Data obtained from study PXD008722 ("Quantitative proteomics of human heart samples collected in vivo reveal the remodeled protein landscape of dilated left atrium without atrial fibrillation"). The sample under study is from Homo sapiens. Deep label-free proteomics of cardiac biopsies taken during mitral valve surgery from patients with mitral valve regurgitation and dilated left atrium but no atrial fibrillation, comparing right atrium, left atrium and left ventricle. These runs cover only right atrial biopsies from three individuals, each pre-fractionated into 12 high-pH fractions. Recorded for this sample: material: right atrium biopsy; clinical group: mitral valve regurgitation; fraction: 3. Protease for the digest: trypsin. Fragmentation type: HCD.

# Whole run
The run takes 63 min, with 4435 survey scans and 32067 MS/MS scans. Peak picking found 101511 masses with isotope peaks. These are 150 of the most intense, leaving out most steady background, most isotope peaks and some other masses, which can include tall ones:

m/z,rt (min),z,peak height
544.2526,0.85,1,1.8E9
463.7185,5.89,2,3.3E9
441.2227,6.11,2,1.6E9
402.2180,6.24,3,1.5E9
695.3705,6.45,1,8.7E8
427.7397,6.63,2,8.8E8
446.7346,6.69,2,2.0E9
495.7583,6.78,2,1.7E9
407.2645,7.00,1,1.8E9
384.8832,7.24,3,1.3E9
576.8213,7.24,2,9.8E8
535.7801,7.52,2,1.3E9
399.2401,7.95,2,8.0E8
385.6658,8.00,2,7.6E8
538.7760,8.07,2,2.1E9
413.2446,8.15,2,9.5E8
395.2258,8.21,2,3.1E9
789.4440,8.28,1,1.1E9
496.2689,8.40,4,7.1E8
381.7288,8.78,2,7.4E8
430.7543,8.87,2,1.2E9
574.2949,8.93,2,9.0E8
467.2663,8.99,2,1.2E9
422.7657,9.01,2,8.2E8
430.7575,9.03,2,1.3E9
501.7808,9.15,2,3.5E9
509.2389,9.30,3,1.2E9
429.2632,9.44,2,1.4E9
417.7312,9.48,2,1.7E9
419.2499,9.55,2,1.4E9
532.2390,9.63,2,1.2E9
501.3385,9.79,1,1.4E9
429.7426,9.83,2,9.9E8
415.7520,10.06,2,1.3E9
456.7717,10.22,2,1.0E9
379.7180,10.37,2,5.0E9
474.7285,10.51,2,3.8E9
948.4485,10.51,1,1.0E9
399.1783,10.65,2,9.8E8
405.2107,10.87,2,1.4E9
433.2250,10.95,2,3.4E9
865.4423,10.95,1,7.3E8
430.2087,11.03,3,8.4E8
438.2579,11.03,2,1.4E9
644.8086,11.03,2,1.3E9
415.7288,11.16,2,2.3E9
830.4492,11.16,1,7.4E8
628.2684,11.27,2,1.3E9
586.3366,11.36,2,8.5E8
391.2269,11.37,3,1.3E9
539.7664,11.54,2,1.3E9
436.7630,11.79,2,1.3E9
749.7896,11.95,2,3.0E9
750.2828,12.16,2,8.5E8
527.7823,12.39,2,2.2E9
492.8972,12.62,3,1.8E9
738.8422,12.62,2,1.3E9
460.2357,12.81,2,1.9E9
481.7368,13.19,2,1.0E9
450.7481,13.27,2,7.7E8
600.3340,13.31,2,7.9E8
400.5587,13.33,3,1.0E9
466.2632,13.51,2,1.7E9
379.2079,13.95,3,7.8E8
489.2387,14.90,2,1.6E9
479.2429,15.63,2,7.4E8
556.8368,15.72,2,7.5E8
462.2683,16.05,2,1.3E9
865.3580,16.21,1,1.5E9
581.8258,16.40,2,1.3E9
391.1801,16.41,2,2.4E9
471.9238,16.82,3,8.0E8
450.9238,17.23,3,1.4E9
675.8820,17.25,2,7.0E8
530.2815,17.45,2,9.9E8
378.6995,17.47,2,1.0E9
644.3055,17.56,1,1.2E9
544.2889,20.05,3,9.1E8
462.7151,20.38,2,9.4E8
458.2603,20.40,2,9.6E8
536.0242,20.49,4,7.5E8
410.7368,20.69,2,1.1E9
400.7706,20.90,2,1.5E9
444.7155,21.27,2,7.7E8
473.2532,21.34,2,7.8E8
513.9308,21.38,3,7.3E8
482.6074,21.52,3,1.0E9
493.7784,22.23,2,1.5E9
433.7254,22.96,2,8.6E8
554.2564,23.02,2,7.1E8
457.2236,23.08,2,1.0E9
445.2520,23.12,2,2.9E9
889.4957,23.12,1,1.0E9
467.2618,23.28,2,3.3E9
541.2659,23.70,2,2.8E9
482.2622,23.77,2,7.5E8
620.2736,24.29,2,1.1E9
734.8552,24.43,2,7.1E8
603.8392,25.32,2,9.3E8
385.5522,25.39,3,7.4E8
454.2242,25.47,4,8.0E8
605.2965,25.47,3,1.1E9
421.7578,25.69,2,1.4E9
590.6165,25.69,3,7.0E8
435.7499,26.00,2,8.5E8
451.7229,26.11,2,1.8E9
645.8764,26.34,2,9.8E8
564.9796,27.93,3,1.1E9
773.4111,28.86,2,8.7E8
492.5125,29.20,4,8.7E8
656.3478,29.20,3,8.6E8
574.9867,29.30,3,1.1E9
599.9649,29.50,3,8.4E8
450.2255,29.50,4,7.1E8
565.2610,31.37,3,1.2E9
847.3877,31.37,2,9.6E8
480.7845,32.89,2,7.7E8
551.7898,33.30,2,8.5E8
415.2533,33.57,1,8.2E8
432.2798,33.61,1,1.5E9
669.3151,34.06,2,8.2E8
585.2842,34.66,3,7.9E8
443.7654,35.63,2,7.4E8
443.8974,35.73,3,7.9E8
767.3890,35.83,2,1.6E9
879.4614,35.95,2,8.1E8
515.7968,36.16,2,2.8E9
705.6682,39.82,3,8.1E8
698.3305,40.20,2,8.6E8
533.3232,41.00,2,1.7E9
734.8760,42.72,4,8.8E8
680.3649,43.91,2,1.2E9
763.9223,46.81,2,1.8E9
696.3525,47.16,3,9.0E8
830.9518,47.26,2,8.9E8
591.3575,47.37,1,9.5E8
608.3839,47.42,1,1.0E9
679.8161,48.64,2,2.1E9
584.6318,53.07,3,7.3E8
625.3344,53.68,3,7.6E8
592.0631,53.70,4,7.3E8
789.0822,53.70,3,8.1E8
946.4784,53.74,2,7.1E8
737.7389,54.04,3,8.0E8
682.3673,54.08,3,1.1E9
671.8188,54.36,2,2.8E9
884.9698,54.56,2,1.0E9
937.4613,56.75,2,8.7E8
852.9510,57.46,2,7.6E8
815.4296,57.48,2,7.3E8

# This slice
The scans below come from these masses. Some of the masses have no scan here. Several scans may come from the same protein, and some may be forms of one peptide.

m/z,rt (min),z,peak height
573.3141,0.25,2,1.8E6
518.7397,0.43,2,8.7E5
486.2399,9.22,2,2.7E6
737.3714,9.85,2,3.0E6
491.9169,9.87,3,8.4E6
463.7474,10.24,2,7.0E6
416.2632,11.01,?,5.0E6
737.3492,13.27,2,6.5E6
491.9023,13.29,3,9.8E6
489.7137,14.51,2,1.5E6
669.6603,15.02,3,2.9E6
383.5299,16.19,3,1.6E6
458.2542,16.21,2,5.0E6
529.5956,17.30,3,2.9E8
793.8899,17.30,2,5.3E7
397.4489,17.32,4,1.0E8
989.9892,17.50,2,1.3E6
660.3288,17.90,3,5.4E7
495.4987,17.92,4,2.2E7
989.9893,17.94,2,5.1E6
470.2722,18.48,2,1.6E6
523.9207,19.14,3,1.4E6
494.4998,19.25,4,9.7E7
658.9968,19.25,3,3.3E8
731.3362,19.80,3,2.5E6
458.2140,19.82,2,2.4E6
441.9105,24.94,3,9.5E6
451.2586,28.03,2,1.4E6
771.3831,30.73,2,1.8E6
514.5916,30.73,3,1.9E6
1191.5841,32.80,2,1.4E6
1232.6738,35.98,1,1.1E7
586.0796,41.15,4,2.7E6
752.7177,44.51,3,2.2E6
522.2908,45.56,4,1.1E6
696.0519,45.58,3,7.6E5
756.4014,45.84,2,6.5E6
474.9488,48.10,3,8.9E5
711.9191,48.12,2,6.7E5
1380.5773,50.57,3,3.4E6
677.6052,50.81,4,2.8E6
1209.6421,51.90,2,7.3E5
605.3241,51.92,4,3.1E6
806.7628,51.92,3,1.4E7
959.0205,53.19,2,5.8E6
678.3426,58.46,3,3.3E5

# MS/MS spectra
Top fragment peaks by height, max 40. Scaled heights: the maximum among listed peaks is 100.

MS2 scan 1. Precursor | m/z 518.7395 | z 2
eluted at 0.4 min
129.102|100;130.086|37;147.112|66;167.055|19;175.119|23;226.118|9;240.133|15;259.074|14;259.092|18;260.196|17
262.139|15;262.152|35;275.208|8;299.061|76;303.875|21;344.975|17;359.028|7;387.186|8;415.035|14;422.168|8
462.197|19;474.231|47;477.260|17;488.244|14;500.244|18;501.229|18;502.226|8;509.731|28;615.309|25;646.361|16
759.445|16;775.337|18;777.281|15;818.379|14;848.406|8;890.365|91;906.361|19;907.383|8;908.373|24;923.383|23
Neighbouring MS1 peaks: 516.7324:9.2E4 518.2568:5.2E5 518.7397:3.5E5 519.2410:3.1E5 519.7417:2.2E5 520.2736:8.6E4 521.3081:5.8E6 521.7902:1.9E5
Assigned peaks:
* 129.10 = y1-H2O
* 890.37 = b7
* 147.11 = y1
* 130.09 = y1-NH3
* 509.73 = precursor-H2O++
* 615.31 = b5
* 923.38 = y7
* 906.36 = y7-NH3
* 462.20 = y7++
* 775.34 = b6
* 262.14 = y2
* 422.17 = y3
* 502.23 = internal-SREE
Best match: ISREEC[Carbamidomethyl]DK [near certain, 99%]
Source protein: 3-ketoacyl-CoA thiolase, mitochondrial (ACAA2, P42765)

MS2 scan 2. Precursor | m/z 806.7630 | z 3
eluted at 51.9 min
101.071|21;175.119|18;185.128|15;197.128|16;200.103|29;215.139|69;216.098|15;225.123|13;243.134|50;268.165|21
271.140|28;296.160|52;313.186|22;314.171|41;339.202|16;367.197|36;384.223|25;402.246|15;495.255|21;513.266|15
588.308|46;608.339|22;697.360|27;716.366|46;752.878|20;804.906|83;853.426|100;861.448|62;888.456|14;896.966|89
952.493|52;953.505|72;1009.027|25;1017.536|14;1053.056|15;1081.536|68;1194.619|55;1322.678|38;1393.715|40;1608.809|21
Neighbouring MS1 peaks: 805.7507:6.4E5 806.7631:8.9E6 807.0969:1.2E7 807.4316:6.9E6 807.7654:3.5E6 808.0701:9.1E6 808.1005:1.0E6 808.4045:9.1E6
Assigned peaks:
* 853.43 = y7
* 896.97 = y16++
* 804.91 = y14++
* 953.51 = y17++
* 215.14 = a2
* 1081.54 = y9
* 861.45 = y15++
* 1194.62 = y10
* 952.49 = y8
* 296.16 = b3-H2O
* 243.13 = b2
* 588.31 = y5
* 716.37 = y6
* 314.17 = b3
* 1393.72 = y12
* 1322.68 = y11
* 367.20 = b4-H2O
* 200.10 = internal-AQ
* 271.14 = internal-AAQ
* 697.36 = y12++
* 384.22 = internal-LAAQ
* 1009.03 = b19++
* 313.19 = internal-AQL
* 608.34 = b6-H2O
* 495.26 = b5-H2O
* 1608.81 = y14
* 101.07 = immonium Q
* 752.88 = y13-NH3++
* 175.12 = y1
* 402.25 = y3
* 216.10 = internal-SQ
* 1053.06 = y19++
* 513.27 = b5
* 185.13 = internal-LA
* 888.46 = y16-NH3++
* 1017.54 = y18++
* 225.12 = b2-H2O
Best match: ELAAQLALSQAQLEVHQGEVQR [near certain, 99%]
Source protein: FYVE and coiled-coil domain-containing protein 1 (FYCO1, Q9BQS8)

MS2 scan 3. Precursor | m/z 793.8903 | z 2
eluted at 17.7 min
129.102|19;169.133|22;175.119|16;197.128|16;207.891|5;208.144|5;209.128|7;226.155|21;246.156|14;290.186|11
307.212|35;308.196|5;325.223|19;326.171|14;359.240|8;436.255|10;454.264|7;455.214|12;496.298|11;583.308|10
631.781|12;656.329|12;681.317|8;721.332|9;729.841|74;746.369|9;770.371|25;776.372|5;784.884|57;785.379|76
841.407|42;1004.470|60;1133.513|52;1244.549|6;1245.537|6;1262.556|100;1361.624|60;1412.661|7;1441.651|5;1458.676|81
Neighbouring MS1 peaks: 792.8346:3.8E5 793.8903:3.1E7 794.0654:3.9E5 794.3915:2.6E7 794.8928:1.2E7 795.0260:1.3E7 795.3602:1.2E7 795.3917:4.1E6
Assigned peaks:
* 1262.56 = y10
* 1458.68 = y12
* 785.38 = precursor-NH3++
* 729.84 = y12++
* 1004.47 = y8
* 1361.62 = y11
* 784.88 = precursor-H2O++
* 1133.51 = y9
* 841.41 = y7
* 307.21 = b3-H2O
* 770.37 = y6
* 169.13 = internal-PV-CO
* 226.16 = b2
* 325.22 = b3
* 175.12 = y1
* 197.13 = internal-PV
* 246.16 = y2
* 326.17 = internal-PVE
* 455.21 = internal-PVEE
* 631.78 = y10++
* 656.33 = y5
* 496.30 = y4
* 583.31 = b5
* 436.26 = b4-H2O
* 721.33 = y12-NH3++
* 746.37 = b6
* 359.24 = y3
* 681.32 = y11++
* 454.26 = b4
* 209.13 = b2-NH3
* 1412.66 = b12
* 1244.55 = y10-H2O
* 1245.54 = y10-NH3
* 208.14 = b2-H2O
* 308.20 = b3-NH3
* 1441.65 = y12-NH3
Best match: KPVEEYANC[Carbamidomethyl]HLAR [near certain, 99%]
Source protein: Serotransferrin (TF, P02787)

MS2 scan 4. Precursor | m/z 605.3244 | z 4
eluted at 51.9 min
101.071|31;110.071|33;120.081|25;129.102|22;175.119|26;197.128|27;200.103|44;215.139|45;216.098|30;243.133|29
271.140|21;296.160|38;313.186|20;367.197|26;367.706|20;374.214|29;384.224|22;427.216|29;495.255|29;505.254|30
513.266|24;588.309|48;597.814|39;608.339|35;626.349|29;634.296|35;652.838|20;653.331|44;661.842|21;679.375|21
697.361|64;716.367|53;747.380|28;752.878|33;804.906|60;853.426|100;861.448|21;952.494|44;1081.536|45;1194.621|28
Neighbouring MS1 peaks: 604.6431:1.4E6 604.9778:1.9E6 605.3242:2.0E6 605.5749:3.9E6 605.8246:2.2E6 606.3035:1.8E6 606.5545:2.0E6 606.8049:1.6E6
Same neutral mass as scan 2, in a different charge state and at about the same time. Shared peaks include scan 2's y6, y7, y8, y9, y10, y12++, y14++ and y15++.
Assigned peaks:
* 853.43 = y7
* 697.36 = y12++
* 804.91 = y14++
* 716.37 = y6
* 588.31 = y5
* 215.14 = a2
* 1081.54 = y9
* 653.33 = y11-NH3++
* 952.49 = y8
* 200.10 = internal-AQ
* 597.81 = y10++
* 296.16 = b3-H2O
* 608.34 = b6-H2O
* 752.88 = y13-NH3++
* 110.07 = immonium H
* 101.07 = immonium Q
* 216.10 = internal-SQ
* 495.26 = b5-H2O
* 626.35 = b6
* 243.13 = b2
* 427.22 = y7++
* 1194.62 = y10
* 175.12 = y1
* 367.20 = b4-H2O
* 513.27 = b5
* 384.22 = internal-LAAQ
* 271.14 = internal-AAQ
* 661.84 = y11++
* 861.45 = y15++
* 679.38 = b7-H2O
* 652.84 = y11-H2O++
* 313.19 = internal-AQL
Best match: ELAAQLALSQAQLEVHQGEVQR [near certain, 99%]
Source protein: FYVE and coiled-coil domain-containing protein 1 (FYCO1, Q9BQS8)

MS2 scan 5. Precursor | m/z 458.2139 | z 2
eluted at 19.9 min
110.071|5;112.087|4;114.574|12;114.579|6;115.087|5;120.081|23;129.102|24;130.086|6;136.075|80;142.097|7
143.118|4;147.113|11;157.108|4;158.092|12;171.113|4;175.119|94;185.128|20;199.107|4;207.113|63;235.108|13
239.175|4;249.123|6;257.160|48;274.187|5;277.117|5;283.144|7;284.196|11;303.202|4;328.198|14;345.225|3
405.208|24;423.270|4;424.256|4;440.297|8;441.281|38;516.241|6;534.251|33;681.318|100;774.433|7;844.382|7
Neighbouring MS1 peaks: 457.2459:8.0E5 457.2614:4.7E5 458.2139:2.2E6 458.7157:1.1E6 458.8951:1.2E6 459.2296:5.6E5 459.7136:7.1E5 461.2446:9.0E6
Assigned peaks:
* 681.32 = y5
* 175.12 = y1
* 136.08 = immonium Y
* 207.11 = a2
* 534.25 = y4
* 405.21 = y3
* 120.08 = immonium F
* 235.11 = b2
* 158.09 = y1-NH3
* 844.38 = y6
* 516.24 = y4-H2O
* 249.12 = internal-FE-CO
* 277.12 = internal-FE
* 112.09 = immonium R-NH3
* 157.11 = y1-H2O
Best match: AYFETER [near certain, 99%]
Source protein: Eukaryotic peptide chain release factor GTP-binding subunit ERF3B (GSPT2, Q8IYD1)

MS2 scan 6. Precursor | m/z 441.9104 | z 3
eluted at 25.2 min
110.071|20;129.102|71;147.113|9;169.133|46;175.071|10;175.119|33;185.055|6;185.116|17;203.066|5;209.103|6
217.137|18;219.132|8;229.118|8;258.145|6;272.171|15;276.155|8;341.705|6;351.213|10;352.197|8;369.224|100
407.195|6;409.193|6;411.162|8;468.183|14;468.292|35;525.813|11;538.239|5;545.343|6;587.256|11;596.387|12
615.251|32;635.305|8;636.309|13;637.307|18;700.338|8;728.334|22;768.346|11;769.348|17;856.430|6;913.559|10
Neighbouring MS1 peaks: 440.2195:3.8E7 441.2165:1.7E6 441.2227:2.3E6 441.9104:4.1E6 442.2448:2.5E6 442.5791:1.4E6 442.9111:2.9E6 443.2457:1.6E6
Assigned peaks:
* 369.22 = y3
* 468.29 = y4
* 175.12 = y1
* 615.25 = b6
* 728.33 = b7
* 110.07 = immonium H
* 185.12 = y3++
* 272.17 = y2
* 468.18 = b5
* 596.39 = y5
* 587.26 = a6
* 525.81 = y9++
* 175.07 = a2
* 913.56 = y8
* 351.21 = y3-H2O
* 411.16 = b4
* 700.34 = a7
* 352.20 = y3-NH3
* 209.10 = internal-AH
* 185.06 = b2-H2O
* 856.43 = b8
* 203.07 = b2
Best match: DSAHGFLKVPPR [near certain, 99%]
Source protein: Serotransferrin (TF, P02787)

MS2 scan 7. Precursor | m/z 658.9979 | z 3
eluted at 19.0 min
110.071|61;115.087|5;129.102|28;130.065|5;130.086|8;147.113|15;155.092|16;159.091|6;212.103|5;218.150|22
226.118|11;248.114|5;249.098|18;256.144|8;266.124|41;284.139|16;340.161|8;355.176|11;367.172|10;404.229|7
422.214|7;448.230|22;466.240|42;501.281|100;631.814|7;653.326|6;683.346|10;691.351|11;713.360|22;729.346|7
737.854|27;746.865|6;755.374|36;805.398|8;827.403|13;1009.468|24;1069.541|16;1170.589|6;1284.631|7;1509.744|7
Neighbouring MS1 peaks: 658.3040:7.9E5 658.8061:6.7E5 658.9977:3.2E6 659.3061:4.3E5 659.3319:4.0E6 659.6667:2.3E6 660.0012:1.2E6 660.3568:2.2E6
Assigned peaks:
* 501.28 = y4
* 110.07 = immonium H
* 466.24 = b4
* 266.12 = b2
* 755.37 = y14++
* 129.10 = y1-H2O
* 737.85 = b14++
* 218.15 = y2
* 448.23 = b4-H2O
* 713.36 = y6
* 249.10 = b2-NH3
* 1069.54 = y10
* 284.14 = internal-PW
* 147.11 = y1
* 827.40 = y7
* 355.18 = internal-PWA
* 691.35 = b6
* 226.12 = internal-PQ
* 367.17 = b3
* 340.16 = internal-PQN
* 805.40 = b7
* 130.09 = y1-NH3
* 256.14 = internal-PW-CO
* 631.81 = b12++
* 1509.74 = y14
* 1284.63 = y12
* 404.23 = y3
* 729.35 = b14-NH3++
* 159.09 = immonium W
* 653.33 = precursor-NH3+++
* 746.87 = y14-NH3++
* 1170.59 = y11
* 248.11 = b2-H2O
* 212.10 = internal-NP
Best match: HQTVPQNTGGKNPDPWAK [near certain, 99%]
Source protein: Serotransferrin (TF, P02787)

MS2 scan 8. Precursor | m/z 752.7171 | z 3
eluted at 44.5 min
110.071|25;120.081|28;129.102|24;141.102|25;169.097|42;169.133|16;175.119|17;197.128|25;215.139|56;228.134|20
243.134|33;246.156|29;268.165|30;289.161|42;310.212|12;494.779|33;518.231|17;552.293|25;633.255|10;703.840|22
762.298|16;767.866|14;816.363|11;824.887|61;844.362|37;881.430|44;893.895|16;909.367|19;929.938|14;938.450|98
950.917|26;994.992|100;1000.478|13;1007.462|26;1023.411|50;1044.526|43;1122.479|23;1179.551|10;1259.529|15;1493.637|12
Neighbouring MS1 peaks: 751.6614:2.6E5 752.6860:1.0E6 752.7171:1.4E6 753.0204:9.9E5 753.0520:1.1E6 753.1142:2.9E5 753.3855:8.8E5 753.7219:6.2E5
Assigned peaks:
* 994.99 = y18++
* 938.45 = y17++
* 824.89 = y15++
* 215.14 = internal-TL
* 881.43 = y16++
* 1044.53 = y19++
* 169.10 = b2
* 494.78 = y9++
* 268.17 = b3
* 246.16 = y2
* 552.29 = y10++
* 197.13 = internal-PV
* 141.10 = a2
* 703.84 = y13++
* 228.13 = internal-LN
* 175.12 = y1
* 169.13 = internal-PV-CO
* 929.94 = y17-NH3++
* 767.87 = y14++
* 310.21 = internal-PVL
Best match: APVLNLNQGMDN[Deamidated]GRSTLVEAR [near certain, 98%]
Source protein: Starch-binding domain-containing protein 1 (STBD1, O95210)

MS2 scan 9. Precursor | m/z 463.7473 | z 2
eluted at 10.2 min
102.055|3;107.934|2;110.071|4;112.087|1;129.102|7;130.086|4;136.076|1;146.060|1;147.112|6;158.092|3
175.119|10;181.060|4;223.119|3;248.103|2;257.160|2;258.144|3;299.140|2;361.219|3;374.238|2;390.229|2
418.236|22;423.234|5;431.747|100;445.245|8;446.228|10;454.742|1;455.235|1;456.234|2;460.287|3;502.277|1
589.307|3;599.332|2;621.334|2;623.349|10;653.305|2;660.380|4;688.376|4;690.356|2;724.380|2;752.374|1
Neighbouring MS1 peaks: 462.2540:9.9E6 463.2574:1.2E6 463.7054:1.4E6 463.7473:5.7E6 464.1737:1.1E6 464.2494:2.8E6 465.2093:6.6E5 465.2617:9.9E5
Assigned peaks:
* 431.75 = precursor-CH4SO++
* 175.12 = y1
* 623.35 = y5
* 688.38 = b6-CH4SO
* 361.22 = y3
* 158.09 = y1-NH3
* 589.31 = b5-CH4SO
* 460.29 = y4
* 257.16 = y2-NH3
* 653.31 = b5
* 724.38 = a6
* 390.23 = y6++
* 136.08 = immonium Y
* 454.74 = precursor-H2O++
* 752.37 = b6
* 112.09 = immonium R-NH3
* 455.24 = precursor-NH3++
* 502.28 = b4-CH4SO
Best match: M[Oxidation]RYVSVR [near certain, 99%]
Source protein: Activated RNA polymerase II transcriptional coactivator p15 (SUB1, P53999)

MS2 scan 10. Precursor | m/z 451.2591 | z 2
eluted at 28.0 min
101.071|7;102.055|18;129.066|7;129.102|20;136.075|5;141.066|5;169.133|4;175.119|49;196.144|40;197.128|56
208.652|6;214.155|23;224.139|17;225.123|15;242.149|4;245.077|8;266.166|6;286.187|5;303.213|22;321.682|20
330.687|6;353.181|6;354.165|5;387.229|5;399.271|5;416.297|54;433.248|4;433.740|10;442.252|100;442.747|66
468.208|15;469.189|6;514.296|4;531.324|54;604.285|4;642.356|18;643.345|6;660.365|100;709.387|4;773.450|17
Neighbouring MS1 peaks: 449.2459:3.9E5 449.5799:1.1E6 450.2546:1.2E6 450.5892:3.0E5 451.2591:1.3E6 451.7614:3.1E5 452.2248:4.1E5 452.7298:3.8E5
Assigned peaks:
* 442.25 = precursor-H2O++
* 660.37 = y5
* 442.75 = precursor-NH3++
* 416.30 = y3
* 531.32 = y4
* 175.12 = y1
* 214.16 = a2
* 321.68 = y5-H2O++
* 102.06 = immonium E
* 642.36 = y5-H2O
* 773.45 = y6
* 224.14 = b2-H2O
* 225.12 = b2-NH3
* 468.21 = b4-H2O
* 245.08 = internal-ED
* 101.07 = a1
* 469.19 = b4-NH3
* 266.17 = y4++
* 330.69 = y5++
* 643.35 = y5-NH3
* 353.18 = b3-H2O
* 354.17 = b3-NH3
* 387.23 = y6++
* 399.27 = y3-NH3
* 709.39 = b6-H2O
* 514.30 = y4-NH3
* 242.15 = b2
Best match: QLEDKLR [very likely, 95%]
Source protein: Coiled-coil domain-containing protein 63 (CCDC63, Q8NA47)

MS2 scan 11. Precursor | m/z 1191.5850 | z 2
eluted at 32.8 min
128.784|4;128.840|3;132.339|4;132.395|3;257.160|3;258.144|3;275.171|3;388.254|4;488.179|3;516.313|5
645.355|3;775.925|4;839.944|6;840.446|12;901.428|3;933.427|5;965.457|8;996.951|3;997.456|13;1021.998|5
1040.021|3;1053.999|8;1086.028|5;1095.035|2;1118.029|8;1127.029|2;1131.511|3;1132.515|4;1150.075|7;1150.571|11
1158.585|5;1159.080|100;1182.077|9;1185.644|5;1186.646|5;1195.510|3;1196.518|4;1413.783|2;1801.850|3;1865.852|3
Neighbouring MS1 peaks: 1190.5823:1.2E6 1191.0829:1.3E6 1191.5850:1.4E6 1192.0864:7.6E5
Assigned peaks:
* 840.45 = y14++
* 1186.65 = y10
* 516.31 = y4
* 775.93 = y13++
* 388.25 = y3
* 258.14 = y2-NH3
* 645.36 = y5
* 275.17 = y2
* 257.16 = y2-H2O
* 1413.78 = y12
Best match: QTMQVDEHARPQ[Deamidated]TTLEQLQK [likely, 80%]
Source protein: 3-ketoacyl-CoA thiolase, mitochondrial (ACAA2, P42765), if the peptide is right

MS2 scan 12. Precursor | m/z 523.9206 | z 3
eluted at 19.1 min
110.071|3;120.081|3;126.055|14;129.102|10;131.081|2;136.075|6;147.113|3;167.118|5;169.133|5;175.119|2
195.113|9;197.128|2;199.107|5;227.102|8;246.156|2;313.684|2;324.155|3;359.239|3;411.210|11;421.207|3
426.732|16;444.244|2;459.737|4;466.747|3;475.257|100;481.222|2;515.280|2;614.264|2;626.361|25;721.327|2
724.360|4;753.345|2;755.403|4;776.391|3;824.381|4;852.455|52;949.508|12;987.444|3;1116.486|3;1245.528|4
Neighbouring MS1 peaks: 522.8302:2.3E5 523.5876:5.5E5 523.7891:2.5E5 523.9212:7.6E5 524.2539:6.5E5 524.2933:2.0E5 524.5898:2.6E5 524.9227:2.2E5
Assigned peaks:
* 136.08 = immonium Y
* 1245.53 = y10
* 824.38 = y7
* 987.44 = y8
* 110.07 = immonium H
* 1116.49 = y9
* 359.24 = y3
* 175.12 = y1
* 614.26 = y10-H2O++
* 721.33 = y12++
* 753.35 = y6
* 481.22 = y12+++
* 246.16 = y2
Best match: KPVEEYAN[Ammonia-loss]C[Carbamidomethyl]HLAR [long shot, 35%]
Source protein: Serotransferrin (TF, P02787), if the peptide is right

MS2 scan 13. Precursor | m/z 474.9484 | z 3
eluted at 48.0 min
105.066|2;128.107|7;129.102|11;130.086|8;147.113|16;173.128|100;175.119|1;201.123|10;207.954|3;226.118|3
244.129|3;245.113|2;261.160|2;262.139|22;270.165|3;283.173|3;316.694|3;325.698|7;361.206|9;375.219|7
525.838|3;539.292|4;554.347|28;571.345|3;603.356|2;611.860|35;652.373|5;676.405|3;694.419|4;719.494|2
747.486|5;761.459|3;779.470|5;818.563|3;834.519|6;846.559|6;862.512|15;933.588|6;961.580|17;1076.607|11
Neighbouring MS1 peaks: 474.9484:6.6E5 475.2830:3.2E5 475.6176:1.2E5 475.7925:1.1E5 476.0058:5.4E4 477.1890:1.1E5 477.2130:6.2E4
Assigned peaks:
* 173.13 = a2
* 611.86 = y11++
* 554.35 = y10++
* 262.14 = y2
* 147.11 = y1
* 129.10 = y1-H2O
* 201.12 = b2
* 361.21 = y3
* 130.09 = y1-NH3
* 525.84 = y9++
* 571.35 = y5
* 244.13 = y2-H2O
* 245.11 = y2-NH3
Best match: SIDGPIRLPIVDK [near certain, 99%]
Source protein: Eukaryotic peptide chain release factor GTP-binding subunit ERF3B (GSPT2, Q8IYD1)

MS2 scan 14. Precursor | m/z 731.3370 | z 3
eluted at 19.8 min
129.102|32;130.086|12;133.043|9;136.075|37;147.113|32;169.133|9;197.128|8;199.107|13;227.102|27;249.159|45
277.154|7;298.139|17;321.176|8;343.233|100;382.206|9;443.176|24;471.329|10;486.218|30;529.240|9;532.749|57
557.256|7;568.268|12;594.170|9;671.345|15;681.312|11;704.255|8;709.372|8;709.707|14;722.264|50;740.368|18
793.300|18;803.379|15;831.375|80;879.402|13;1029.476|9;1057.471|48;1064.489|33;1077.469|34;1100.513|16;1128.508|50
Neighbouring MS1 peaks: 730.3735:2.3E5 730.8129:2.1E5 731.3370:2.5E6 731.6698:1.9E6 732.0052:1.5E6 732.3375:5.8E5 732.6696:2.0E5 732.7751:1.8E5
Assigned peaks:
* 343.23 = y3
* 831.38 = b7
* 532.75 = y9++
* 1128.51 = b10
* 722.26 = internal-PTDEC[Trioxidation]K
* 1057.47 = b9
* 1064.49 = y9
* 129.10 = y1-H2O
* 147.11 = y1
* 227.10 = internal-PE
* 443.18 = internal-PTDE
* 298.14 = internal-PEA
* 1100.51 = a10
* 803.38 = a7
* 671.35 = b6
* 199.11 = internal-PT
* 130.09 = y1-NH3
* 568.27 = y10++
* 681.31 = y12++
* 471.33 = y4
* 1029.48 = a9
* 594.17 = internal-PTDEC[Trioxidation]
* 169.13 = internal-PV-CO
* 133.04 = immonium C(cam)
* 529.24 = b9++
* 197.13 = internal-PV
Best match: NLREGTC[Carbamidomethyl]PEAPTDEC[Trioxidation]KPVK [long shot, 35%]
Source protein: Serotransferrin (TF, P02787), if the peptide is right

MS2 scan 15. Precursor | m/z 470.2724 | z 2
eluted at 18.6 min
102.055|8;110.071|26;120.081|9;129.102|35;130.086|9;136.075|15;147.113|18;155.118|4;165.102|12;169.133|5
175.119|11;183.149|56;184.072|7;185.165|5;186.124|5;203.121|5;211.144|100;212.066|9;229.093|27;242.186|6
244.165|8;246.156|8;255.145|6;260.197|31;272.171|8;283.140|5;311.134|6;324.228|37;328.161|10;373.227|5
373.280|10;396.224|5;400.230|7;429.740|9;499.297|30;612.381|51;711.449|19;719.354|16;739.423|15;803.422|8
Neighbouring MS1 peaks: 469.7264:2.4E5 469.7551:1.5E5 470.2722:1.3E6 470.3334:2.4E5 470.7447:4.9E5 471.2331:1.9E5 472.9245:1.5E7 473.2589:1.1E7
Assigned peaks:
* 612.38 = y5
* 499.30 = y4
* 229.09 = b2
* 711.45 = y6
* 175.12 = y1
* 328.16 = b3
* 212.07 = b2-NH3
* 272.17 = y2
* 400.23 = y3
* 255.15 = y2-NH3
* 311.13 = b3-NH3
Best match: NNVLVQPR [near certain, 99%]
Source protein: Small G protein signaling modulator 1 (SGSM1, Q2NKQ1)

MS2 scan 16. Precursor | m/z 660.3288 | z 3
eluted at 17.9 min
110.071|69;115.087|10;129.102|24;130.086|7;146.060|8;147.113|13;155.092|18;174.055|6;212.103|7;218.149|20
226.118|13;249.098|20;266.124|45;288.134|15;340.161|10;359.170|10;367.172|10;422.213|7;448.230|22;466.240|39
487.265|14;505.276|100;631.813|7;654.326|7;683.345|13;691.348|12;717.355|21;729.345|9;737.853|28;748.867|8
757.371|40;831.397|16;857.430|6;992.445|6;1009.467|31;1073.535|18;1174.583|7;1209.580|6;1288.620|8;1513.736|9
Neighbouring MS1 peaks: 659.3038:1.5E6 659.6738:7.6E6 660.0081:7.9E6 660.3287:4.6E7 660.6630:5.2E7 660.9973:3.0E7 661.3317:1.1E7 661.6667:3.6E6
Against scan 7, the neutral mass is about 3.99 Da heavier. Recurring here: scan 7's b2, b3, b4, b6, b12++, b14++, y1 and y2. Moved by the same mass: scan 7's y4 to 505.28, y6 to 717.36, y7 to 831.40, y10 to 1073.54, y11 to 1174.58.
Assigned peaks:
* 505.28 = y4
* 110.07 = immonium H
* 266.12 = b2
* 757.37 = y14++
* 466.24 = b4
* 737.85 = b14++
* 129.10 = y1-H2O
* 448.23 = b4-H2O
* 717.36 = y6
* 249.10 = b2-NH3
* 218.15 = y2
* 1073.54 = y10
* 831.40 = y7
* 288.13 = internal-PW[Trp->Kynurenin]
* 487.27 = y4-H2O
* 226.12 = internal-PQ
* 147.11 = y1
* 691.35 = b6
* 359.17 = internal-PW[Trp->Kynurenin]A
* 340.16 = internal-PQN
* 367.17 = b3
* 729.35 = b14-NH3++
* 1513.74 = y14
* 1288.62 = y12
* 130.09 = y1-NH3
* 212.10 = internal-NP
* 631.81 = b12++
* 654.33 = precursor-H2O+++
* 1174.58 = y11
* 857.43 = y16++
Best match: HQTVPQNTGGKNPDPW[Trp->Kynurenin]AK [very likely, 90%]
Source protein: Serotransferrin (TF, P02787)

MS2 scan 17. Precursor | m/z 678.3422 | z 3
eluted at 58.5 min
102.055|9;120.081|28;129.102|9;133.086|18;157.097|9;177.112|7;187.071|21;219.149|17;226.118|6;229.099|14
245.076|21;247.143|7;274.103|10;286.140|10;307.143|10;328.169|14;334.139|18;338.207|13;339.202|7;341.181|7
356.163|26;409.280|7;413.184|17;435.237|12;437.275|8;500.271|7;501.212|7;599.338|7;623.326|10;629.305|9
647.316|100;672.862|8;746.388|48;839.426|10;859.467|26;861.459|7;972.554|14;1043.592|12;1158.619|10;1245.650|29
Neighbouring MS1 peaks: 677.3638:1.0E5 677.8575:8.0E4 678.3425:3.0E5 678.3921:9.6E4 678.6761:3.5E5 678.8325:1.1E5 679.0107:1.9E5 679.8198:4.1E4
Assigned peaks:
* 647.32 = y5
* 746.39 = y6
* 1245.65 = y11
* 120.08 = immonium F
* 356.16 = b3
* 859.47 = y7
* 187.07 = internal-GE
* 334.14 = internal-GEF
* 219.15 = internal-FV-CO
* 413.18 = b4
* 229.10 = a2
* 972.55 = y8
* 328.17 = a3
* 435.24 = y3
* 1043.59 = y9
* 307.14 = y2
* 274.10 = internal-SDA
* 1158.62 = y10
* 623.33 = y11++
* 286.14 = internal-VGE
* 839.43 = y15++
* 157.10 = internal-VG
* 129.10 = y1-H2O
* 102.06 = immonium E
* 629.31 = y5-H2O
* 672.86 = y12++
* 247.14 = internal-FV
* 501.21 = internal-PDKC[Carbamidomethyl]
* 341.18 = internal-PDK
Best match: C[Pyro-carbamidomethyl]LVGEFVSDALLVPDKC[Carbamidomethyl]K [likely, 70%]
Source protein: Amyloid-beta precursor protein (APP, P05067), if the peptide is right

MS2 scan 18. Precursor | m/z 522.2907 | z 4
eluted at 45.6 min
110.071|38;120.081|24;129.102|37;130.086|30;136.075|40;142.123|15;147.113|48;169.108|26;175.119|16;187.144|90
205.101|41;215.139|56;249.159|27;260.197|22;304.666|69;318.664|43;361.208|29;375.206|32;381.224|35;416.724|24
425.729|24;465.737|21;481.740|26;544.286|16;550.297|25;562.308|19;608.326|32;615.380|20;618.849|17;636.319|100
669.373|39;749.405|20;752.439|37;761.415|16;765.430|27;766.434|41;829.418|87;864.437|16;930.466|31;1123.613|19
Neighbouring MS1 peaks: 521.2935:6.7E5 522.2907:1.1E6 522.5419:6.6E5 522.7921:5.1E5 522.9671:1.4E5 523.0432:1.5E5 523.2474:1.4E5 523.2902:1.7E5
Assigned peaks:
* 636.32 = b6
* 187.14 = internal-IT-CO
* 215.14 = internal-IT
* 147.11 = y1
* 318.66 = b6++
* 205.10 = b3++
* 669.37 = y11++
* 110.07 = immonium H
* 129.10 = y1-H2O
* 752.44 = y6
* 375.21 = b7++
* 608.33 = a6
* 130.09 = y1-NH3
* 425.73 = b8++
* 416.72 = b8-H2O++
* 260.20 = y2
* 615.38 = y5
* 749.41 = b7
* 1123.61 = y9
* 562.31 = y9++
* 618.85 = y10++
* 864.44 = b15++
Best match: HRN[Deamidated]GGLITLEELHQQVLK [very likely, 95%]
Source protein: Vacuolar-sorting protein SNF8 (SNF8, Q96H20)

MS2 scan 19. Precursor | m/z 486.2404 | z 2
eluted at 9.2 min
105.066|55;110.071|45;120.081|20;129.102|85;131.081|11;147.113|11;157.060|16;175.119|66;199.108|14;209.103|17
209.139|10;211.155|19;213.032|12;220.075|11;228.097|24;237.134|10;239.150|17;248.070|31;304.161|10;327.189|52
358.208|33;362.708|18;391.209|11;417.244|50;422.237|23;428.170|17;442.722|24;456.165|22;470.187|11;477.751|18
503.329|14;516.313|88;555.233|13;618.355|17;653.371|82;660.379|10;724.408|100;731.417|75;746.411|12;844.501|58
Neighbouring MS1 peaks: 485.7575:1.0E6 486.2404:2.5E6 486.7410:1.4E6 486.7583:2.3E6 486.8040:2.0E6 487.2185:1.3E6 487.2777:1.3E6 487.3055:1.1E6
Assigned peaks:
* 724.41 = y6
* 516.31 = y4
* 653.37 = y5
* 175.12 = y1
* 327.19 = y5++
* 417.24 = y3
* 110.07 = immonium H
* 248.07 = b2
* 442.72 = y7++
* 456.17 = b4
* 362.71 = y6++
* 428.17 = a4
* 209.10 = internal-AH
* 555.23 = b5
* 220.08 = a2
* 209.14 = internal-HV-CO
* 304.16 = y2
* 237.13 = internal-HV
Best match: SC[Carbamidomethyl]AHVLER [near certain, 99%]
Source protein: ADAMTS-like protein 4 (ADAMTSL4, Q6UY14)

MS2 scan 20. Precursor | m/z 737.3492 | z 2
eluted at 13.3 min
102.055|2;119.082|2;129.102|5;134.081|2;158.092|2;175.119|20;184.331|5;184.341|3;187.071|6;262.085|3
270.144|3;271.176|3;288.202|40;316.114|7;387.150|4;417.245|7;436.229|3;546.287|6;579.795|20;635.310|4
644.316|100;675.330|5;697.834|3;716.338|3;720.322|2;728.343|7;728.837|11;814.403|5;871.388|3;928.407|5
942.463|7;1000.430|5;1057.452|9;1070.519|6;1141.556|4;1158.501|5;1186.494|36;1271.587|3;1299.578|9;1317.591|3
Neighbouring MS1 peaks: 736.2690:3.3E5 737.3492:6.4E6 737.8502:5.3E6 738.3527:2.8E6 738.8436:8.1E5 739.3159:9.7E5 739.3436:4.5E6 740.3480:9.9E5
Assigned peaks:
* 644.32 = y10++
* 288.20 = y2
* 1186.49 = b10
* 175.12 = y1
* 579.80 = y9++
* 728.84 = precursor-NH3++
* 1299.58 = b11
* 1057.45 = b9
* 316.11 = b3
* 417.25 = y3
* 942.46 = y7-NH3
* 728.34 = precursor-H2O++
* 187.07 = b2
* 1070.52 = y8-NH3
* 546.29 = y4
* 1158.50 = a10
* 675.33 = y5
* 814.40 = y6-NH3
* 928.41 = b8
* 635.31 = y10-H2O++
* 1141.56 = y9-NH3
* 387.15 = b4
* 1271.59 = a11
* 271.18 = y2-NH3
* 158.09 = y1-NH3
* 102.06 = immonium E
Best match: ADEAQQREEELR [near certain, 99%]
Source protein: FYVE and coiled-coil domain-containing protein 1 (FYCO1, Q9BQS8)

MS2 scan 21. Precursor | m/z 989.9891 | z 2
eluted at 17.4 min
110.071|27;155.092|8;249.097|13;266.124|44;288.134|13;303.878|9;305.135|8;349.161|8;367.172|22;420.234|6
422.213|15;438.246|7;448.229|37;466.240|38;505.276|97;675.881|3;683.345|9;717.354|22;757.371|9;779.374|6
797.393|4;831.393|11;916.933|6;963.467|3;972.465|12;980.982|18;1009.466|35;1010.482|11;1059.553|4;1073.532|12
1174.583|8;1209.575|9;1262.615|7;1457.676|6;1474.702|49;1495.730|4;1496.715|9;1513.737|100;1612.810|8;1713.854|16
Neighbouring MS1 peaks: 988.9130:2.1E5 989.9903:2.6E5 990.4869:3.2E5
Same neutral mass as scan 16, in a different charge state and at about the same time. Recurring here: that scan's b4, y4, y6, y7, y10, y11, y14 and y14++.
Assigned peaks:
* 1513.74 = y14
* 505.28 = y4
* 1474.70 = b14
* 266.12 = b2
* 466.24 = b4
* 448.23 = b4-H2O
* 110.07 = immonium H
* 367.17 = b3
* 717.35 = y6
* 980.98 = precursor-H2O++
* 1713.85 = y16
* 249.10 = b2-NH3
* 288.13 = internal-PW[Trp->Kynurenin]
* 1073.53 = y10
* 831.39 = y7
* 757.37 = y14++
* 1496.72 = y14-NH3
* 1612.81 = y15
* 1174.58 = y11
* 349.16 = b3-H2O
* 1262.62 = b12
* 438.25 = a4
* 1457.68 = b14-NH3
* 916.93 = b17++
* 1495.73 = y14-H2O
* 963.47 = b9
Best match: HQTVPQNTGGKNPDPW[Trp->Kynurenin]AK [very likely, 85%]
Source protein: Serotransferrin (TF, P02787)

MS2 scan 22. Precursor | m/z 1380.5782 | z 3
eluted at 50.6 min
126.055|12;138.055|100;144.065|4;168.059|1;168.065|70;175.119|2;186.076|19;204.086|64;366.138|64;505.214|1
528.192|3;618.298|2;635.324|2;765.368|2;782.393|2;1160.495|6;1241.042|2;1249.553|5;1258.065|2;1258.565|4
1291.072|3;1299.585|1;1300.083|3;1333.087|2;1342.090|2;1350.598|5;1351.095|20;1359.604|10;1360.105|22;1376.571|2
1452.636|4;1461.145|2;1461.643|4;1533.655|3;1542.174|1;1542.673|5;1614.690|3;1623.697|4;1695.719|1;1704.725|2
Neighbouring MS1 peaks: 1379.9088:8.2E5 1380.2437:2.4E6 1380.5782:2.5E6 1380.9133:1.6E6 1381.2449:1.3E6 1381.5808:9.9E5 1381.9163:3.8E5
Assigned peaks: -
Best match: unknown

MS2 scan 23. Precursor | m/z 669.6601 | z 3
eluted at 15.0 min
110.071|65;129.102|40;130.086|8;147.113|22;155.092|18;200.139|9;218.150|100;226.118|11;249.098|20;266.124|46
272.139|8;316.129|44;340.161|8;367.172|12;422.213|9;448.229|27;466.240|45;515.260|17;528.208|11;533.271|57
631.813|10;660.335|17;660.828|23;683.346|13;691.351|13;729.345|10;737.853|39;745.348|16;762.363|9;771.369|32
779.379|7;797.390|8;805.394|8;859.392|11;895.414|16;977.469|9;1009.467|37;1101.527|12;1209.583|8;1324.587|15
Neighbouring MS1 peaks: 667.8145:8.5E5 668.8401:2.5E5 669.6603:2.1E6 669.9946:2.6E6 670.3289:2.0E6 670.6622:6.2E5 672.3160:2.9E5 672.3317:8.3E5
Relative to scan 7, this peptide measures about 31.99 Da heavier. The peaks in common include that scan's b3, b4, b6, b7, b12++, b14++, y1 and y2. Shifted by that mass, divided by the ion's charge: that scan's y4 to 533.27, y6 to 745.35, y7 to 859.39, y10 to 1101.53, y14++ to 771.37.
Assigned peaks:
* 218.15 = y2
* 110.07 = immonium H
* 533.27 = y4
* 266.12 = b2
* 466.24 = b4
* 316.13 = internal-PW[Dioxidation]
* 129.10 = y1-H2O
* 737.85 = b14++
* 771.37 = y14++
* 448.23 = b4-H2O
* 147.11 = y1
* 249.10 = b2-NH3
* 515.26 = y4-H2O
* 745.35 = y6
* 895.41 = b16++
* 691.35 = b6
* 1101.53 = y10
* 367.17 = b3
* 226.12 = internal-PQ
* 859.39 = y7
* 528.21 = internal-PDPW[Dioxidation]
* 631.81 = b12++
* 729.35 = b14-NH3++
* 200.14 = y2-H2O
* 762.36 = y14-H2O++
* 805.39 = b7
* 130.09 = y1-NH3
* 340.16 = internal-PQN
Best match: HQTVPQNTGGKNPDPW[Dioxidation]AK [very likely, 90%]
Source protein: Serotransferrin (TF, P02787)

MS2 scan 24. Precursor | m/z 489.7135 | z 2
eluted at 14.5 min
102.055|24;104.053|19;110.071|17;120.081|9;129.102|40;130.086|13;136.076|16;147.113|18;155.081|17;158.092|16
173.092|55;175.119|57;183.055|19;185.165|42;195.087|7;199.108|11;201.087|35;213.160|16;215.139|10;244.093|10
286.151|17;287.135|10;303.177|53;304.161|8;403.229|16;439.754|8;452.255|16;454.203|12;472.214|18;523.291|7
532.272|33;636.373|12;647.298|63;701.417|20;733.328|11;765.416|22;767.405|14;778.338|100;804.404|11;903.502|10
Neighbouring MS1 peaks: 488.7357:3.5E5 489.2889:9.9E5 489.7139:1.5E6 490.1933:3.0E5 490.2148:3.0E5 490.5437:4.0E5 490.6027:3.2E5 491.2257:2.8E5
Assigned peaks:
* 778.34 = y6
* 647.30 = y5
* 175.12 = y1
* 173.09 = a2
* 201.09 = b2
* 532.27 = y4
* 102.06 = immonium E
* 104.05 = immonium M
* 286.15 = y2-H2O
* 403.23 = y3
* 158.09 = y1-NH3
* 287.14 = y2-NH3
* 304.16 = y2
Best match: AEMDEVER [near certain, 99%]
Source protein: Protein diaphanous homolog 1 (DIAPH1, O60610)

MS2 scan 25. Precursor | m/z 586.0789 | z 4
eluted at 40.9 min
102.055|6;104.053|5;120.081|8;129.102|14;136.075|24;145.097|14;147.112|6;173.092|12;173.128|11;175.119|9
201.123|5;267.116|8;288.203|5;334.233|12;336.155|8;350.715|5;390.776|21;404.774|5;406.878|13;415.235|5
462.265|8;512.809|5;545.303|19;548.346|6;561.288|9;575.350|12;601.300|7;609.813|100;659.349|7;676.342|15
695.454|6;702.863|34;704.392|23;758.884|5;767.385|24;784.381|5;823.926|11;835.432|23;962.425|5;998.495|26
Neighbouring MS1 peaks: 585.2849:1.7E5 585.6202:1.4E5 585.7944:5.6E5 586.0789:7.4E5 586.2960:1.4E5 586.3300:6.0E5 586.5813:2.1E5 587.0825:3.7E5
Assigned peaks:
* 609.81 = y10++
* 702.86 = y12++
* 767.39 = y13++
* 136.08 = immonium Y
* 406.88 = y10+++
* 823.93 = y14++
* 173.13 = a2
* 561.29 = y9++
* 175.12 = y1
* 601.30 = y10-NH3++
* 659.35 = y11++
* 695.45 = b6
* 102.06 = immonium E
* 512.81 = b9++
* 415.24 = y7++
* 404.77 = b7++
* 201.12 = b2
* 350.72 = y6++
Best match: SLRKPLLESVPYEEALANRR [near certain, 99%]
Source protein: Protein phosphatase 1 regulatory subunit 21 (PPP1R21, Q6ZMI0)

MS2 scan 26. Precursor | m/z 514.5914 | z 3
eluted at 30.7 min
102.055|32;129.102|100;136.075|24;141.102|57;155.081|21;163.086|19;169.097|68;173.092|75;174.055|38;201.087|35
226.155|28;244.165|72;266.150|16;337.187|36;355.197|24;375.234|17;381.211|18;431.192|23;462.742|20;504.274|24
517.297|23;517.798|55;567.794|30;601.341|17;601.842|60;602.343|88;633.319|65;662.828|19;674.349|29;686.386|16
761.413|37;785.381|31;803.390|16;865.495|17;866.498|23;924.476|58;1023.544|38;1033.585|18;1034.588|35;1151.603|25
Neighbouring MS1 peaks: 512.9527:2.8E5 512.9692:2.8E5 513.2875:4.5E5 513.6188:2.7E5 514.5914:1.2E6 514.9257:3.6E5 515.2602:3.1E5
Assigned peaks:
* 173.09 = a2
* 633.32 = y5
* 924.48 = y7
* 1023.54 = y8
* 761.41 = y6
* 201.09 = b2
* 102.06 = immonium E
* 567.79 = y9-NH3++
* 1151.60 = y9
* 504.27 = y4
* 136.08 = immonium Y
* 462.74 = y7++
* 662.83 = y10-NH3++
* 381.21 = y6++
* 375.23 = y3
Best match: AEW[Trp->Kynurenin]QVYKEEISR [very likely, 90%]
Source protein: Transcription factor A, mitochondrial (TFAM, Q00059)

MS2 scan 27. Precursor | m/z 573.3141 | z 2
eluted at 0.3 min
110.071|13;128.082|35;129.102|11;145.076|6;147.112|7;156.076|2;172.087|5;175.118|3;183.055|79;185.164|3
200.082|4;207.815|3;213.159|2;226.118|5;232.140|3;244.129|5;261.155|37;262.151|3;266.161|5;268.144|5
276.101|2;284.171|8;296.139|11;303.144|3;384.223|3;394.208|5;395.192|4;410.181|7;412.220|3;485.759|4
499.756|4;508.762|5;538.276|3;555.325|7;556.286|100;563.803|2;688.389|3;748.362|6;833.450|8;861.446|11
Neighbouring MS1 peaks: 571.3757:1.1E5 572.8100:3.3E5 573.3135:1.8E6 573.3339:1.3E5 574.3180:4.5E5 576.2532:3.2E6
Assigned peaks:
* 110.07 = immonium H
* 129.10 = y1-H2O
* 861.45 = b7
* 284.17 = y2
* 833.45 = a7
* 147.11 = y1
* 748.36 = b6
* 266.16 = y2-H2O
* 499.76 = b8++
* 688.39 = y6
* 303.14 = b2-NH3
* 563.80 = precursor-H2O++
Best match: YRHPGHIHK isolated at M+1 [likely, 70%]
Source protein: Malonyl-CoA-acyl carrier protein transacylase, mitochondrial (MCAT, Q8IVS2), if the peptide is right

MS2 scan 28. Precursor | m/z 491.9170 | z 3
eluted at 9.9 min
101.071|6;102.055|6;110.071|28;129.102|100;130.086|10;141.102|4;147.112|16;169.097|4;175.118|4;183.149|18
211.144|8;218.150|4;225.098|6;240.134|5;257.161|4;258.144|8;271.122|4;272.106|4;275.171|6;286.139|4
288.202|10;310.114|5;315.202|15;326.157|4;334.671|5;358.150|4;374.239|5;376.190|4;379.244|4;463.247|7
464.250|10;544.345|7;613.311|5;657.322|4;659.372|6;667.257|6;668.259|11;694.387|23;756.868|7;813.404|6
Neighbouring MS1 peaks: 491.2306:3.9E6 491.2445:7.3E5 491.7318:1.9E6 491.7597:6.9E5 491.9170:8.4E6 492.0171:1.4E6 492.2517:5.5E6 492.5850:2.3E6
Assigned peaks:
* 129.10 = y1-H2O
* 110.07 = immonium H
* 147.11 = y1
* 130.09 = y1-NH3
* 258.14 = y2-NH3
* 544.35 = y5
* 101.07 = immonium Q
* 659.37 = y6
* 275.17 = y2
* 334.67 = b6++
* 374.24 = y3
* 257.16 = y2-H2O
* 326.16 = b6-NH3++
* 379.24 = b3
* 286.14 = internal-N[Deamidated]GL
Best match: KLHSSDM[Oxidation]N[Deamidated]GLVQK [near certain, 99%]
Source protein: Laminin subunit alpha-4 (LAMA4, Q16363)

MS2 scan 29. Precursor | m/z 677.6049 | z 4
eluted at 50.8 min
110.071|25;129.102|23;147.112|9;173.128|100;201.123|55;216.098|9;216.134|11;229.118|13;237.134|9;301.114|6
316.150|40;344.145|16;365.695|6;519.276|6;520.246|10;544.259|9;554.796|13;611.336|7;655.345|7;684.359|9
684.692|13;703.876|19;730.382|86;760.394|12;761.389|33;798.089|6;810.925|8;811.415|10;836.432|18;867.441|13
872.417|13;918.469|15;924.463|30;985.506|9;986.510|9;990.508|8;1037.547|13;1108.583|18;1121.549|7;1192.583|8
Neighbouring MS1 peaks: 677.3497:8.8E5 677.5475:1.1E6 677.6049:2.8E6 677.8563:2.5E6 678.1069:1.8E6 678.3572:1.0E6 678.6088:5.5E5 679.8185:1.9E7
Assigned peaks:
* 173.13 = a2
* 730.38 = y8
* 201.12 = b2
* 316.15 = b3
* 761.39 = y17++
* 924.46 = y10
* 110.07 = immonium H
* 703.88 = y16++
* 836.43 = y26+++
* 1108.58 = y12
* 344.15 = internal-DLD
* 918.47 = y20++
* 554.80 = y12++
* 867.44 = y9
* 1037.55 = y11
* 229.12 = internal-LD
* 684.69 = y22+++ 13C
* 760.39 = y24+++
* 216.13 = internal-SK
* 520.25 = y6
* 544.26 = b5
* 216.10 = internal-TN
* 684.36 = y22+++
* 810.93 = y18++
* 655.35 = y21+++
* 611.34 = y13++
* 519.28 = y11++
* 798.09 = y25+++
* 301.11 = internal-N[Deamidated]GGA
* 365.70 = y8++
Best match: SLDLDISKTNVN[Deamidated]GGAIALGHPLGGSGSR [near certain, 98%]
Source protein: 3-ketoacyl-CoA thiolase, mitochondrial (ACAA2, P42765)

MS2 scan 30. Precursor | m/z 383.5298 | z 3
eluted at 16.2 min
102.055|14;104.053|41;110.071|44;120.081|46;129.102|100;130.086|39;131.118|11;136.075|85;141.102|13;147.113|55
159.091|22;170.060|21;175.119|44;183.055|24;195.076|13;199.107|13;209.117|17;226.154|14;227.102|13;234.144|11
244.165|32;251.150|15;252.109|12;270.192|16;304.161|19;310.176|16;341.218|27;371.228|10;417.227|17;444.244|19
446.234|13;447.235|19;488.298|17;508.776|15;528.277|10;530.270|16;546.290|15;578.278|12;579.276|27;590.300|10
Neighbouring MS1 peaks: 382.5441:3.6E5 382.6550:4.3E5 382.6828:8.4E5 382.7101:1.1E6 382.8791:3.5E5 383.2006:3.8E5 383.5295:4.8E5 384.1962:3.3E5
Assigned peaks:
* 175.12 = y1
* 104.05 = immonium M
* 304.16 = y2
* 209.12 = b3++
* 417.23 = b3
* 270.19 = b2
* 546.29 = y4
* 102.06 = immonium E
* 528.28 = y4-H2O
Best match: RLM[Oxidation]ADELER [near certain, 98%]
Source protein: Protein diaphanous homolog 1 (DIAPH1, O60610)

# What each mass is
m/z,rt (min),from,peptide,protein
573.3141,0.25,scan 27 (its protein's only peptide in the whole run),YRHPGHIHK isolated at M+1 (uncertain),"MCAT, if the peptide is right (rests on one peptide)"
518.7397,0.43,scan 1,ISREEC[Carbamidomethyl]DK,ACAA2
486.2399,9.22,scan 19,SC[Carbamidomethyl]AHVLER,ADAMTSL4
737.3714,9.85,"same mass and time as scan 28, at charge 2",KLHSSDM[Oxidation]N[Deamidated]GLVQK,LAMA4
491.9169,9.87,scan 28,KLHSSDM[Oxidation]N[Deamidated]GLVQK,LAMA4
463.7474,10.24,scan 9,M[Oxidation]RYVSVR,SUB1
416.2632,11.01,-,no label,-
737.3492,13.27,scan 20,ADEAQQREEELR,FYCO1
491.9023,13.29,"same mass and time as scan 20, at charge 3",ADEAQQREEELR,FYCO1
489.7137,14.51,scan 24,AEMDEVER,DIAPH1
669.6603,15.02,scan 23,HQTVPQNTGGKNPDPW[Dioxidation]AK,TF
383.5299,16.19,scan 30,RLM[Oxidation]ADELER,DIAPH1
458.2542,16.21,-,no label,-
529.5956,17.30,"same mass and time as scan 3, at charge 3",KPVEEYANC[Carbamidomethyl]HLAR,TF
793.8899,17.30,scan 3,KPVEEYANC[Carbamidomethyl]HLAR,TF
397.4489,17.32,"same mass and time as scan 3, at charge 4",KPVEEYANC[Carbamidomethyl]HLAR,TF
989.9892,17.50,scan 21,HQTVPQNTGGKNPDPW[Trp->Kynurenin]AK,TF
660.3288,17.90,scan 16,HQTVPQNTGGKNPDPW[Trp->Kynurenin]AK,TF
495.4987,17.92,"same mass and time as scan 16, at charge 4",HQTVPQNTGGKNPDPW[Trp->Kynurenin]AK,TF
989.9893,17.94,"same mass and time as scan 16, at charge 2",HQTVPQNTGGKNPDPW[Trp->Kynurenin]AK,TF
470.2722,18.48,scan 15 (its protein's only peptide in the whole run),NNVLVQPR,SGSM1 (rests on one peptide)
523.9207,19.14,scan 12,KPVEEYAN[Ammonia-loss]C[Carbamidomethyl]HLAR (only a guess),"TF, if the peptide is right"
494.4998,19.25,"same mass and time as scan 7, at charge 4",HQTVPQNTGGKNPDPWAK,TF
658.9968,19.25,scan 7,HQTVPQNTGGKNPDPWAK,TF
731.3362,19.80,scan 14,NLREGTC[Carbamidomethyl]PEAPTDEC[Trioxidation]KPVK (only a guess),"TF, if the peptide is right"
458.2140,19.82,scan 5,AYFETER,GSPT2
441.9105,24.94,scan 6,DSAHGFLKVPPR,TF
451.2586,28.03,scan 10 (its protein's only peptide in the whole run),QLEDKLR,CCDC63 (rests on one peptide)
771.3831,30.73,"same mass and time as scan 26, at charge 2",AEW[Trp->Kynurenin]QVYKEEISR,TFAM
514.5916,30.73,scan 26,AEW[Trp->Kynurenin]QVYKEEISR,TFAM
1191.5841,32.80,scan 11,QTMQVDEHARPQ[Deamidated]TTLEQLQK (uncertain),"ACAA2, if the peptide is right"
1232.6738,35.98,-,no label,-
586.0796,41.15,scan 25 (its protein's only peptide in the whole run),SLRKPLLESVPYEEALANRR,PPP1R21 (rests on one peptide)
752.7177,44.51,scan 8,APVLNLNQGMDN[Deamidated]GRSTLVEAR,STBD1
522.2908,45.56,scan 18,HRN[Deamidated]GGLITLEELHQQVLK,SNF8
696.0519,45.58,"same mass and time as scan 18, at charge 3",HRN[Deamidated]GGLITLEELHQQVLK,SNF8
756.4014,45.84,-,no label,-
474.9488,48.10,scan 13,SIDGPIRLPIVDK,GSPT2
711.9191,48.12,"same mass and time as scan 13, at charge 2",SIDGPIRLPIVDK,GSPT2
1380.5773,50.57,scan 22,no label,-
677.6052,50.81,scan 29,SLDLDISKTNVN[Deamidated]GGAIALGHPLGGSGSR,ACAA2
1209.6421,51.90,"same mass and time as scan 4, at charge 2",ELAAQLALSQAQLEVHQGEVQR,FYCO1
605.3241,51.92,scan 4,ELAAQLALSQAQLEVHQGEVQR,FYCO1
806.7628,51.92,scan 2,ELAAQLALSQAQLEVHQGEVQR,FYCO1
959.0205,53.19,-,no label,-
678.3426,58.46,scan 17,C[Pyro-carbamidomethyl]LVGEFVSDALLVPDKC[Carbamidomethyl]K (uncertain),"APP, if the peptide is right"

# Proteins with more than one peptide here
- Scans 1 and 29: 2 peptides of 3-ketoacyl-CoA thiolase, mitochondrial (ACAA2, P42765). These scans cover residues 174-181 and 333-360 of its 397 residues. Scan 11 may belong here too.
- Scans 2, 4 and 20: 2 peptides of FYVE and coiled-coil domain-containing protein 1 (FYCO1, Q9BQS8). These scans cover residues 766-787 and 860-871 of its 1478 residues.
- Scans 3, 6, 7, 16, 21 and 23: 3 peptides of Serotransferrin (TF, P02787). These scans cover residues 316-327, 554-571 and 588-600 of its 698 residues. Scans 12 and 14 may belong here too.
- Scans 5 and 13: 2 peptides of Eukaryotic peptide chain release factor GTP-binding subunit ERF3B (GSPT2, Q8IYD1). These scans cover residues 274-280 and 426-438 of its 628 residues.
- Scans 24 and 30: 2 peptides of Protein diaphanous homolog 1 (DIAPH1, O60610). These scans cover residues 43-51 and 287-294 of its 1272 residues.